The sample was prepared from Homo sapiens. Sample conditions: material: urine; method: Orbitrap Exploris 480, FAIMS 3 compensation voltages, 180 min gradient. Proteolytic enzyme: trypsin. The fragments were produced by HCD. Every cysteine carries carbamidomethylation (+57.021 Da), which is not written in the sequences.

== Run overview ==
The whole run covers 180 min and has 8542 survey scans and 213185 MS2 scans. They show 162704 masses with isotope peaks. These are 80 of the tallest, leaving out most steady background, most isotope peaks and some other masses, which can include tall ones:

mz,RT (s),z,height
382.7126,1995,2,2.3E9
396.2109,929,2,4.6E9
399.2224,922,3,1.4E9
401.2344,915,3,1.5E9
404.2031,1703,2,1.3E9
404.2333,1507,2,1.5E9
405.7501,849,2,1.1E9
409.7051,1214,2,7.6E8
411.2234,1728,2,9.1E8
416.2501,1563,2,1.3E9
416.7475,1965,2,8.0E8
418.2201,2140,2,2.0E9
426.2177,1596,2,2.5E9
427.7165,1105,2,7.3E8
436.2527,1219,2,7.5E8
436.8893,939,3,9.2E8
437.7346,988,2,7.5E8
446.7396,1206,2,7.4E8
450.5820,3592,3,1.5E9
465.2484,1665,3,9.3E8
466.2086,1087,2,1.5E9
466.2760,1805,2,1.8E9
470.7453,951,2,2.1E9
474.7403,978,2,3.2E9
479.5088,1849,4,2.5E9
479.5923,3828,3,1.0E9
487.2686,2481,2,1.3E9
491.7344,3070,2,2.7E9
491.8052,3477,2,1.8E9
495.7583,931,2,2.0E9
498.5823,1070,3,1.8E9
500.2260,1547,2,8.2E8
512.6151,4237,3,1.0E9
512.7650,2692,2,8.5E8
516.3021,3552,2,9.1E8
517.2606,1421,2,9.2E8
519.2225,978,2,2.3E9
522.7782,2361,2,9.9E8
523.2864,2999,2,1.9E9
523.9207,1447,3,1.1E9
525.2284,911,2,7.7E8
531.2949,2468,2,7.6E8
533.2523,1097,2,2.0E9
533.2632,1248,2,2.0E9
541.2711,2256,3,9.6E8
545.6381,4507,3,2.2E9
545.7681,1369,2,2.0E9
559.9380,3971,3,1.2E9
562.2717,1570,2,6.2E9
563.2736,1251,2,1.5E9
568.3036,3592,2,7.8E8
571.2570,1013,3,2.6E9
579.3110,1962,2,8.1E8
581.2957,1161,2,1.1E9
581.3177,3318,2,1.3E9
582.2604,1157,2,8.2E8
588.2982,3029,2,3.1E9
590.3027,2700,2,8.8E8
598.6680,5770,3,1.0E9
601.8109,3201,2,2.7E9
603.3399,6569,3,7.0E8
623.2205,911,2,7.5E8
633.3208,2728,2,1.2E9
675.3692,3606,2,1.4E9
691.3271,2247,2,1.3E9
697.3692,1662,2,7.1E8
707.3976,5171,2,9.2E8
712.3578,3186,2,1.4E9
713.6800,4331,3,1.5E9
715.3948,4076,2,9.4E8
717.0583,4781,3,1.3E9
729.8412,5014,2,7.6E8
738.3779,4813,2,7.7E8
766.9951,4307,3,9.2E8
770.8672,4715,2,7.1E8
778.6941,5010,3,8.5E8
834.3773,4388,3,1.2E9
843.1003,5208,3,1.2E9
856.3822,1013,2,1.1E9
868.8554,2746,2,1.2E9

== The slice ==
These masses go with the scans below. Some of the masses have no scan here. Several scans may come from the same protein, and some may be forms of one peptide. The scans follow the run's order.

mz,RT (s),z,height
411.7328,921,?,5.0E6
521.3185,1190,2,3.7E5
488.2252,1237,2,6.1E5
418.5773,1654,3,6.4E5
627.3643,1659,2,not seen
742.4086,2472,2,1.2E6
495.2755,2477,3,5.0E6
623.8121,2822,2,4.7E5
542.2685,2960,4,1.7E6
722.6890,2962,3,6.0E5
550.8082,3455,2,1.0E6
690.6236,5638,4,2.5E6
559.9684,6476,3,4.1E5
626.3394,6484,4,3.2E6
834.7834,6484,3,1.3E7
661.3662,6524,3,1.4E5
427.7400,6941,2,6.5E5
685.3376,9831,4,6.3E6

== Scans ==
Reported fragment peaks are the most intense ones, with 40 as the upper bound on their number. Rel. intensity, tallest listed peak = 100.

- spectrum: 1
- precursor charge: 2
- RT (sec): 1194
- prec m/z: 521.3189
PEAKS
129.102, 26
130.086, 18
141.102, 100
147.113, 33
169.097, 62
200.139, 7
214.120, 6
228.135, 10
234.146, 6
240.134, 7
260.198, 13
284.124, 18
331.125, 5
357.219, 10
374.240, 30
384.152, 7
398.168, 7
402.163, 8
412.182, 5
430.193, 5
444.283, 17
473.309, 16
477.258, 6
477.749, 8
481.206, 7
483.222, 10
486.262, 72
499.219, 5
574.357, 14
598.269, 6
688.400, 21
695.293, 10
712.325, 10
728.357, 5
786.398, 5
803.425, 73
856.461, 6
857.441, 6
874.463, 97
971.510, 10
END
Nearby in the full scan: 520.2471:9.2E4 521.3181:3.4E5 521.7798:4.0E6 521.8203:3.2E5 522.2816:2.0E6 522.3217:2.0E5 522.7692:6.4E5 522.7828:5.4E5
Peak labels: 147.11 y1, 234.15 y2, 444.28 y4, 228.14 b2, 129.10 y1-H2O, 130.09 y1-NH3, 200.14 a2
Top hit: LNELKPISK
Match confidence: 70%

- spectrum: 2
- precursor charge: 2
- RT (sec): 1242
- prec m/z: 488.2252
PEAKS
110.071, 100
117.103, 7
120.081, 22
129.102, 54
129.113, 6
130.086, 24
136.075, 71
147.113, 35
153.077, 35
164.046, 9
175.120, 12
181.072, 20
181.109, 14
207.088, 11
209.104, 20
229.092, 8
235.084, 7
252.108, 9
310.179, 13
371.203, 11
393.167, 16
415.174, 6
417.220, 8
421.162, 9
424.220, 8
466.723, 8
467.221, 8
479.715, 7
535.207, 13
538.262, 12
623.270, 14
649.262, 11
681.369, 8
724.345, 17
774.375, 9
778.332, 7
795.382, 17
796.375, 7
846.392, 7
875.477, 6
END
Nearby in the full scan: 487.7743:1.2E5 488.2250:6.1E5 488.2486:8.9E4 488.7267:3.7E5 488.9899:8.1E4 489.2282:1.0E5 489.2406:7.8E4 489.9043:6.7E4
Peak labels: 147.11 y1, 310.18 y2, 424.22 y3, 538.26 y4, 724.35 y5, 795.38 y6, 181.07 b1, 252.11 b2, 415.17 b6++, 129.10 y1-H2O, 130.09 y1-NH3, 535.21 b4-NH3, 153.08 a1, 479.72 p-NH3++, 229.09 NN internal, 110.07 imm H, 136.08 imm Y
Top hit: (carb)-HAWNNYK
Match confidence: 90%

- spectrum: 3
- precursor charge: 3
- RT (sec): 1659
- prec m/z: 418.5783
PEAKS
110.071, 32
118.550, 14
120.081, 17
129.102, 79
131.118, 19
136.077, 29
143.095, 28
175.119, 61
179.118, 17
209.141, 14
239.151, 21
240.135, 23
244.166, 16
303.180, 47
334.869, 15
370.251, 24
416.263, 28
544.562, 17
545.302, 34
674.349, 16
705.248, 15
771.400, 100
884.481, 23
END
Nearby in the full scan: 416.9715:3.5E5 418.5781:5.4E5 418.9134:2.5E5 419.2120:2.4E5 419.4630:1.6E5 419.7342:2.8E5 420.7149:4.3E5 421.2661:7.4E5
Peak labels: 175.12 y1, 303.18 y2, 416.26 y3, 545.30 y4, 674.35 y5, 771.40 y6, 884.48 y7, 370.25 b3
Top hit: LQKLPEEIQR
Match confidence: 99%

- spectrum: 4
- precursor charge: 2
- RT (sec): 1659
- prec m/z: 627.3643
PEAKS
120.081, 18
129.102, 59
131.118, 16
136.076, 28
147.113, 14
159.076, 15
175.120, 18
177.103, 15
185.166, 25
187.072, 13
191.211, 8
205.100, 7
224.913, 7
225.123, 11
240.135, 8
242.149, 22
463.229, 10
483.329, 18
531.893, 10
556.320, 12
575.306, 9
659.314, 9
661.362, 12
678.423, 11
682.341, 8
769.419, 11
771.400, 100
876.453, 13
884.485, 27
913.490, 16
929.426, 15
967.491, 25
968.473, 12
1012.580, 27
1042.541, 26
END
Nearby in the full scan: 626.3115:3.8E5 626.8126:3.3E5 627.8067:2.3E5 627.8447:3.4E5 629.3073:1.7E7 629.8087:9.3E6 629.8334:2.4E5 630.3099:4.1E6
The same neutral mass as scan 3, in a different charge state and at about the same time. Recurring here: scan 3's y1, y6 and y7.
Peak labels: 175.12 y1, 771.40 y6, 884.49 y7, 1012.58 y8, 242.15 b2, 483.33 b4, 225.12 b2-NH3
Top hit: LQKLPEEIQR
Match confidence: 85%

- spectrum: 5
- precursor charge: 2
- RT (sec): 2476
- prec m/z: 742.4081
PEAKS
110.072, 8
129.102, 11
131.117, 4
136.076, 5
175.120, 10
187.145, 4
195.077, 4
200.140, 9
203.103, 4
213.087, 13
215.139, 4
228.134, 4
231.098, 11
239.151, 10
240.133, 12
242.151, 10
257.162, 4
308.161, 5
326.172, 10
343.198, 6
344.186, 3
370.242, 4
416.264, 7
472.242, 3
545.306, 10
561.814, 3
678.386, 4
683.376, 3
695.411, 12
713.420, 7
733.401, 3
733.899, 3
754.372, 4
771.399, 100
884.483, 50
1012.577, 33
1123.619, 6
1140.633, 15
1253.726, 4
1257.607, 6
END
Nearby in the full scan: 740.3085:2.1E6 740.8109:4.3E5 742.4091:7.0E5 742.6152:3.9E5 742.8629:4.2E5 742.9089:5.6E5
Against scan 4, the neutral mass is about 230.09 Da heavier. Recurring here: scan 4's y1, y6, y7 and y8. Shifted by that mass: scan 4's b2 to 472.24 (b4 here), b4 to 713.42 (b6 here).
Peak labels: 175.12 y1, 416.26 y3, 545.31 y4, 771.40 y6, 884.48 y7, 1012.58 y8, 1140.63 y9, 1253.73 y10, 231.10 b2, 344.19 b3, 472.24 b4, 713.42 b6, 754.37 y6-NH3, 1123.62 y9-NH3, 561.81 y9-H2O++, 213.09 b2-H2O, 326.17 b3-H2O, 695.41 b6-H2O, 203.10 a2, 733.40 p-H2O++, 733.90 p-NH3++, 187.15 TL-CO internal, 215.14 TL internal, 242.15 LQ internal, 257.16 QK internal, 343.20 TLQ internal, 370.24 LQK internal
Top hit: ETLQKLPEEIQR
Match confidence: 99%

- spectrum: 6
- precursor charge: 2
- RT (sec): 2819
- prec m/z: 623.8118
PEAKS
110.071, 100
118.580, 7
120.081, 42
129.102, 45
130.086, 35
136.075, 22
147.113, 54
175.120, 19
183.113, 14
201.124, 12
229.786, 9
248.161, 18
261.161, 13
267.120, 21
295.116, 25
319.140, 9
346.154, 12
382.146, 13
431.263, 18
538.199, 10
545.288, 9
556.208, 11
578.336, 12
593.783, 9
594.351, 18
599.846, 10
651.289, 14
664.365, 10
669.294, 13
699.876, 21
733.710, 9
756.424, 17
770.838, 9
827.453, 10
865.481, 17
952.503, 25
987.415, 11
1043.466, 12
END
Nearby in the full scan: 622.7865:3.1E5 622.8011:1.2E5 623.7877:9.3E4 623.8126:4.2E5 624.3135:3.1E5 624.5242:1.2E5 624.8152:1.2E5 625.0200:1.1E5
Peak labels: 147.11 y1, 431.26 y4, 578.34 y5, 865.48 y8, 952.50 y9, 545.29 y10++, 295.12 b3, 382.15 b4, 556.21 b6, 669.29 b7, 987.42 b10, 129.10 y1-H2O, 130.09 y1-NH3, 538.20 b6-H2O, 651.29 b7-H2O, 267.12 a3, 183.11 SL-H2O internal, 201.12 SL internal, 261.16 LF internal, 319.14 FGN internal, 110.07 imm H, 120.08 imm F
Top hit: (carb)-GGHSSSLFGNIK
Match confidence: 85%

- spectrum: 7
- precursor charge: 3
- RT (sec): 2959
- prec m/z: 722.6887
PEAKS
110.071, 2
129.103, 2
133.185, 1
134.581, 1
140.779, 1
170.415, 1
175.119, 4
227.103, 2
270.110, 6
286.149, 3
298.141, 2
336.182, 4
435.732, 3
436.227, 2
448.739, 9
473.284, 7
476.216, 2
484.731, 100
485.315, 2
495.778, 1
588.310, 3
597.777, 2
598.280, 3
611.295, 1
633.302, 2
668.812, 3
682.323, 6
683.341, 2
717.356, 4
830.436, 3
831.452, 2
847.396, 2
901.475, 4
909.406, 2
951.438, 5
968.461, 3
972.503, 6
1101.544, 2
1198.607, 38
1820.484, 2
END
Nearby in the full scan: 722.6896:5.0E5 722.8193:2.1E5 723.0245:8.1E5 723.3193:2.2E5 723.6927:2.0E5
Peak labels: 175.12 y1, 473.28 y4, 588.31 y5, 717.36 y6, 830.44 y7, 901.48 y8, 972.50 y9, 1101.54 y10, 1198.61 y11, 286.15 b4++, 968.46 b9, 484.73 b9++, 597.78 b11++, 633.30 b12++, 668.81 b13++, 847.40 b16++, 611.30 b5-NH3, 682.32 b6-NH3, 951.44 b9-NH3, 476.22 b9-NH3++, 227.10 PE internal, 270.11 PGD internal, 298.14 PEA internal, 598.28 b11++ 13C
Top hit: RREEGAPGDPEAALEDNLAR
Match confidence: 99%

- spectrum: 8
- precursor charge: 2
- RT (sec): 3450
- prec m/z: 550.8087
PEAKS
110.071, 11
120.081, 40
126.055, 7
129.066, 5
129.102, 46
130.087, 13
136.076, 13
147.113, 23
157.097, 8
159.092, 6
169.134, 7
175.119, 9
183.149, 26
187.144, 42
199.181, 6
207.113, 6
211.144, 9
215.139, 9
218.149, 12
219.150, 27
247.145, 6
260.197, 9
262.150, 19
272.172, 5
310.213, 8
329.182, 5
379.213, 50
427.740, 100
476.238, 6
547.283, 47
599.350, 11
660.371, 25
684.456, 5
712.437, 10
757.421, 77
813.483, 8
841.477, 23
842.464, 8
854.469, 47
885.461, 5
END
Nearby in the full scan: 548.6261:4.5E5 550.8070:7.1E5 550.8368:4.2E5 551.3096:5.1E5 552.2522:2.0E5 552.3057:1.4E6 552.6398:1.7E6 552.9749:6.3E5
Peak labels: 175.12 y1, 262.15 y2, 547.28 y5, 660.37 y6, 757.42 y7, 379.21 y7++, 854.47 y8, 427.74 y8++, 247.15 b2, 219.15 a2, 129.10 GV-CO internal, 157.10 GV internal, 183.15 PI-CO internal, 211.14 PI internal, 120.08 imm F
Top hit: FVPPIGVESR
Match confidence: 99%

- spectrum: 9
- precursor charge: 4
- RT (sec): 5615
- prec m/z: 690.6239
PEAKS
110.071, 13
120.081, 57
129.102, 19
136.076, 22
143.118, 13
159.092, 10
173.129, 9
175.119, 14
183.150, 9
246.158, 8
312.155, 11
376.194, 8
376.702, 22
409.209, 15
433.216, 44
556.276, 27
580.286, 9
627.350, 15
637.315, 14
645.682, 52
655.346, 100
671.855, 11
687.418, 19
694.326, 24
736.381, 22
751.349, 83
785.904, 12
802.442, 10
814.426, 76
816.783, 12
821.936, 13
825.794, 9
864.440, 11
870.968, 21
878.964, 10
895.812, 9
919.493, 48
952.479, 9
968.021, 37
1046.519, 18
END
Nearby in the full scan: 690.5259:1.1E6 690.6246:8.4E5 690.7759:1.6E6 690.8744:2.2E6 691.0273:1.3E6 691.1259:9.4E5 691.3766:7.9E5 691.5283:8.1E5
Peak labels: 687.42 y6, 802.44 y7, 671.86 y12++, 736.38 y13++, 814.43 y15++, 870.97 y16++, 919.49 y17++, 968.02 y18++, 645.68 y18+++, 129.10 y1-H2O, 143.12 a2, 312.16 PVD internal, 409.21 PPVD internal, 556.28 PPVDF internal, 655.35 PPVDFV internal, 120.08 imm F
Top hit: GLPPVDFVPPIGVESREPADAAIREK
Match confidence: 90%

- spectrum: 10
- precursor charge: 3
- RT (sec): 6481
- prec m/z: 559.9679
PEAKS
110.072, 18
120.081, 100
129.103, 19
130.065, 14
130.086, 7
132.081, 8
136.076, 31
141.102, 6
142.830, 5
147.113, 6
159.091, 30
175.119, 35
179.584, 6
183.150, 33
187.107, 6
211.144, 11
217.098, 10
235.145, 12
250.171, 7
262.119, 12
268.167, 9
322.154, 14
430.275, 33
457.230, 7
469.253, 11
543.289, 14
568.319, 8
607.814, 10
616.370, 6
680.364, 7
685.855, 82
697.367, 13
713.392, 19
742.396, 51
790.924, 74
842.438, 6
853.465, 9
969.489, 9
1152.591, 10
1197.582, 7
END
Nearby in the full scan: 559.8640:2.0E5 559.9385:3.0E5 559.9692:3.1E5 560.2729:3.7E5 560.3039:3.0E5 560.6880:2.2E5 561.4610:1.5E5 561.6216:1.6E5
Peak labels: 175.12 y1, 430.28 y4, 713.39 y7, 842.44 y8, 543.29 y10++, 607.81 y11++, 685.86 y13++, 742.40 y14++, 790.92 y15++, 680.36 b7, 1197.58 y11-NH3, 183.15 PI-CO internal, 211.14 PI internal, 268.17 PIG internal
Top hit: PPIGVESREPADAAIR
Match confidence: 99%

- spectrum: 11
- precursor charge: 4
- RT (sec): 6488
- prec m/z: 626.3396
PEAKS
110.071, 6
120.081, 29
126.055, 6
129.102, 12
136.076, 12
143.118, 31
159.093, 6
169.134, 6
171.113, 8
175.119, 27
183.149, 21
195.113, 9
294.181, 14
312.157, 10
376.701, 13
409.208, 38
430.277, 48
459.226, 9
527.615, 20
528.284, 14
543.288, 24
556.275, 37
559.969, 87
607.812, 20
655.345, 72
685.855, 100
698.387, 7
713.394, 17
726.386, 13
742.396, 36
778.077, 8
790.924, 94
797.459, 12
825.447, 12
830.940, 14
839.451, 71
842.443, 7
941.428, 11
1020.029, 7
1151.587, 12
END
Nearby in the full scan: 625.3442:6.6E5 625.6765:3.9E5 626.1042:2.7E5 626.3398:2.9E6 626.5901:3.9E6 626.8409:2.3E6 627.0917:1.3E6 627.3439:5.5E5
Against scan 9, this peptide measures about 257.14 Da lighter. Shifted by that mass, divided by the ion's charge: that scan's y6 to 430.28 (y4 here), y12++ to 543.29 (y10++ here), y13++ to 607.81 (y11++ here), y15++ to 685.86 (y13++ here), y16++ to 742.40 (y14++ here).
Peak labels: 175.12 y1, 430.28 y4, 713.39 y7, 842.44 y8, 543.29 y10++, 607.81 y11++, 685.86 y13++, 742.40 y14++, 790.92 y15++, 527.62 y15+++, 839.45 y16++, 559.97 y16+++, 1020.03 y19++, 778.08 y22+++, 171.11 b2, 726.39 b7, 825.45 b8, 528.28 y5-NH3, 143.12 a2, 698.39 a7, 797.46 a8, 195.11 PP internal, 294.18 PPV internal, 312.16 PVD internal, 409.21 PPVD internal, 459.23 PVDF internal, 556.28 PPVDF internal, 655.35 PPVDFV internal, 120.08 imm F
Top hit: GLPPVDFVPPIGVESREPADAAIR
Match confidence: 99%

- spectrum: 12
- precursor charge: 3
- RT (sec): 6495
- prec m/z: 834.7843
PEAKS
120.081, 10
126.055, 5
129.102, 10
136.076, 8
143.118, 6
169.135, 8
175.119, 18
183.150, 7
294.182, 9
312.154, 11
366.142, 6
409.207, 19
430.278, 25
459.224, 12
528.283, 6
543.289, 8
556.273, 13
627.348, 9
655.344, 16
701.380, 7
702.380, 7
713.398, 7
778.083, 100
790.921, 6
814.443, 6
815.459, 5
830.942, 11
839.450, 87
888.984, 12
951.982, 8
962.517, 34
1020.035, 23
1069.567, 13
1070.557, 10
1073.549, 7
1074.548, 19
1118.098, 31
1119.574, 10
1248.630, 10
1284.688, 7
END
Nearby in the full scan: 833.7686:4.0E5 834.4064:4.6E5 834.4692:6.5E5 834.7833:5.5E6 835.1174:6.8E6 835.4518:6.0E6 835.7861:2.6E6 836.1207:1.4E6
Same neutral mass as scan 11, in a different charge state and at about the same time. Recurring here: scan 11's y1, y4, y7, y10++, y15++, y16++, y19++ and y22+++.
Peak labels: 175.12 y1, 430.28 y4, 713.40 y7, 543.29 y10++, 790.92 y15++, 839.45 y16++, 888.98 y17++, 962.52 y18++, 1020.04 y19++, 1069.57 y20++, 1118.10 y21++, 778.08 y22+++, 528.28 y5-NH3, 143.12 a2, 294.18 PPV internal, 312.15 PVD internal, 409.21 PPVD internal, 459.22 PVDF internal, 556.27 PPVDF internal, 655.34 PPVDFV internal, 120.08 imm F
Top hit: GLPPVDFVPPIGVESREPADAAIR
Match confidence: 99%

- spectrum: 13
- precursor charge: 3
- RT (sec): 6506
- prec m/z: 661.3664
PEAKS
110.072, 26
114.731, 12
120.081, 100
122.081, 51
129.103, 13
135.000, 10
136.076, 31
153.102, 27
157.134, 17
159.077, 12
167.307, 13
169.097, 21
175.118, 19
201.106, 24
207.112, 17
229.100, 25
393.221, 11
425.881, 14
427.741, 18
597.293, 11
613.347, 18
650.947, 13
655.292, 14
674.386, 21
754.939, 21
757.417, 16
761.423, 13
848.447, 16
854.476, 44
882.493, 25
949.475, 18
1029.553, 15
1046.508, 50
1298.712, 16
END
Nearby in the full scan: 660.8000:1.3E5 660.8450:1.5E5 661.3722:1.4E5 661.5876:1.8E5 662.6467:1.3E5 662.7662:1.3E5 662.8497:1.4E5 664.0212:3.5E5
Against scan 8, this peptide measures about 881.47 Da heavier. The peaks in common include scan 8's y1, y7, y8 and y8++.
Peak labels: 175.12 y1, 757.42 y7, 854.48 y8, 427.74 y8++, 882.49 b8, 1029.55 b9, 613.35 b11++, 120.08 imm F
Top hit: FRGLPPVDFVPPIGVESR
Match confidence: 90%

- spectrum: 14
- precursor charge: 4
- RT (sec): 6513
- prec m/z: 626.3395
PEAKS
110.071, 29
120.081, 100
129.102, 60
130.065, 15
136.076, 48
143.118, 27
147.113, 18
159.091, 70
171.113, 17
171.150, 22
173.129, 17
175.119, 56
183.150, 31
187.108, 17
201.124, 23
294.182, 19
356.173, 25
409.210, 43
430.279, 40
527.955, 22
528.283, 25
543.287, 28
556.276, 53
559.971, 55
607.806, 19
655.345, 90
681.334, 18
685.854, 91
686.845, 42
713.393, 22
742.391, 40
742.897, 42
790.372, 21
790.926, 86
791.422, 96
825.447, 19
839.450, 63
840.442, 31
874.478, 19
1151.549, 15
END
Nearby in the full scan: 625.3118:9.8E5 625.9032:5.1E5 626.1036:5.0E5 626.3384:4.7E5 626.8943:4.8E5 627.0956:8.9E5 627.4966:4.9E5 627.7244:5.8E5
The same precursor as scan 11 and at about the same time. Recurring here: scan 11's y7, y10++, y11++, y13++, y14++, y15++, y16++ and y16+++.
Peak labels: 175.12 y1, 430.28 y4, 713.39 y7, 543.29 y10++, 607.81 y11++, 685.85 y13++, 742.39 y14++, 790.93 y15++, 839.45 y16++, 559.97 y16+++, 171.11 b2, 825.45 b8, 528.28 y5-NH3, 143.12 a2, 294.18 PPV internal, 409.21 PPVD internal, 556.28 PPVDF internal, 655.35 PPVDFV internal, 120.08 imm F, 742.90 y14++ 13C, 791.42 y15++ 13C
Top hit: GLPPVDFVPPIGVESREPADAAIR
Match confidence: 90%

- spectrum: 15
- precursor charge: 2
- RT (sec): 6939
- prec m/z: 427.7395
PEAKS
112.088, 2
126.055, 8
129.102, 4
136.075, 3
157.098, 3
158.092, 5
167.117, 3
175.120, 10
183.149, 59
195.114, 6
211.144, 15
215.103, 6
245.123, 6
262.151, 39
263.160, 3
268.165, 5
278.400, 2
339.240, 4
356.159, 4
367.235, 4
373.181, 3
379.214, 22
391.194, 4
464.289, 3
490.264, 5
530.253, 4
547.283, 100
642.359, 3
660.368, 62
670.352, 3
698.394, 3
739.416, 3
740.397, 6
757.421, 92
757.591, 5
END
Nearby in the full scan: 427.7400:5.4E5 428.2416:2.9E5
Relative to scan 8, this peptide measures about 246.14 Da lighter. Recurring here: scan 8's y1, y2, y5, y6, y7 and y7++.
Peak labels: 175.12 y1, 262.15 y2, 391.19 y3, 490.26 y4, 547.28 y5, 660.37 y6, 757.42 y7, 379.21 y7++, 195.11 b2, 464.29 b5, 158.09 y1-NH3, 245.12 y2-NH3, 373.18 y3-H2O, 530.25 y5-NH3, 642.36 y6-H2O, 739.42 y7-H2O, 740.40 y7-NH3, 167.12 a2, 129.10 GV-CO internal, 157.10 GV internal, 183.15 PI-CO internal, 211.14 PI internal, 268.17 PIG internal, 367.24 PIGV internal, 112.09 imm R-NH3
Top hit: PPIGVESR
Match confidence: 99%

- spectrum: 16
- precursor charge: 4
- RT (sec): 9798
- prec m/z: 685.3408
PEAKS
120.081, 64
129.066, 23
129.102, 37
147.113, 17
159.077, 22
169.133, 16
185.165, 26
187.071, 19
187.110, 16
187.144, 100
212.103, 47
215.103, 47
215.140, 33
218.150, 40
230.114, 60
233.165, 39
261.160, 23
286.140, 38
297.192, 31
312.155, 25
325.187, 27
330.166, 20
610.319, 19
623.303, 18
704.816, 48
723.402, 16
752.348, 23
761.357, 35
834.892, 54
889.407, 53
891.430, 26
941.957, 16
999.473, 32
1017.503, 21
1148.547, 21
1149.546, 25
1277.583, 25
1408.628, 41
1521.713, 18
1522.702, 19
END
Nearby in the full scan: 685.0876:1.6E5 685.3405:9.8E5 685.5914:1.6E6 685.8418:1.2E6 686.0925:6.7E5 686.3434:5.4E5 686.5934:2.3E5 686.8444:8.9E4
Peak labels: 147.11 y1, 218.15 y2, 623.30 y5, 312.16 y5++, 752.35 y6, 889.41 y7, 1017.50 y8, 1148.55 y9, 1277.58 y10, 1408.63 y11, 704.82 y11++, 1521.71 y12, 761.36 y12++, 834.89 y13++, 891.43 y14++, 941.96 y15++, 999.47 y16++, 129.07 b2, 230.11 b3, 129.10 y1-H2O, 330.17 y3-NH3, 212.10 b3-H2O, 325.19 b4-H2O, 610.32 b7-H2O, 723.40 b8-H2O, 159.08 DA-CO internal, 187.07 DA internal, 187.14 TI-CO internal, 215.10 VD internal, 215.14 TI internal, 233.17 LF-CO internal, 261.16 LF internal, 286.14 VDA internal, 120.08 imm F, 1149.55 y9 13C
Top hit: GATIVDALDTLFIMEMKHEFEEAK
Match confidence: 99%

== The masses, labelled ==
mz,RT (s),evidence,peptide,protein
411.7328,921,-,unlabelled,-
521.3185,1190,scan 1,LNELKPISK (uncertain),"MAN1A1, if the peptide is right"
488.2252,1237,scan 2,(carb)-HAWNNYK,MAN1A1
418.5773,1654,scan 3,LQKLPEEIQR,MAN1A1
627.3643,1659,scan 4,LQKLPEEIQR,MAN1A1
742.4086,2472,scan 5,ETLQKLPEEIQR,MAN1A1
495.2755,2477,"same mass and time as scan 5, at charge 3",ETLQKLPEEIQR,MAN1A1
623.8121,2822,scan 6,(carb)-GGHSSSLFGNIK,MAN1A1
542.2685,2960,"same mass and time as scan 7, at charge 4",RREEGAPGDPEAALEDNLAR,MAN1A1
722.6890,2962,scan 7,RREEGAPGDPEAALEDNLAR,MAN1A1
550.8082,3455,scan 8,FVPPIGVESR,MAN1A1
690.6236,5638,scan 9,GLPPVDFVPPIGVESREPADAAIREK,MAN1A1
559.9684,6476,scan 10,PPIGVESREPADAAIR,MAN1A1
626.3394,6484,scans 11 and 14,GLPPVDFVPPIGVESREPADAAIR,MAN1A1
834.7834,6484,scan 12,GLPPVDFVPPIGVESREPADAAIR,MAN1A1
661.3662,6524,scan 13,FRGLPPVDFVPPIGVESR,MAN1A1
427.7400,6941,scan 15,PPIGVESR,MAN1A1
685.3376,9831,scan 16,GATIVDALDTLFIMEMKHEFEEAK,MAN1A1

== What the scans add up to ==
- Scans 2, 3, 4, 5, 6, 7, 8, 9, 10, 11, 12, 13, 14, 15 and 16: 12 peptides of Mannosyl-oligosaccharide 1,2-alpha-mannosidase IA (MAN1A1, P33908). These scans cover residues 104-123, 137-148, 168-195, 205-211 and 226-261 of its 653 residues. Scan 1 may belong here too.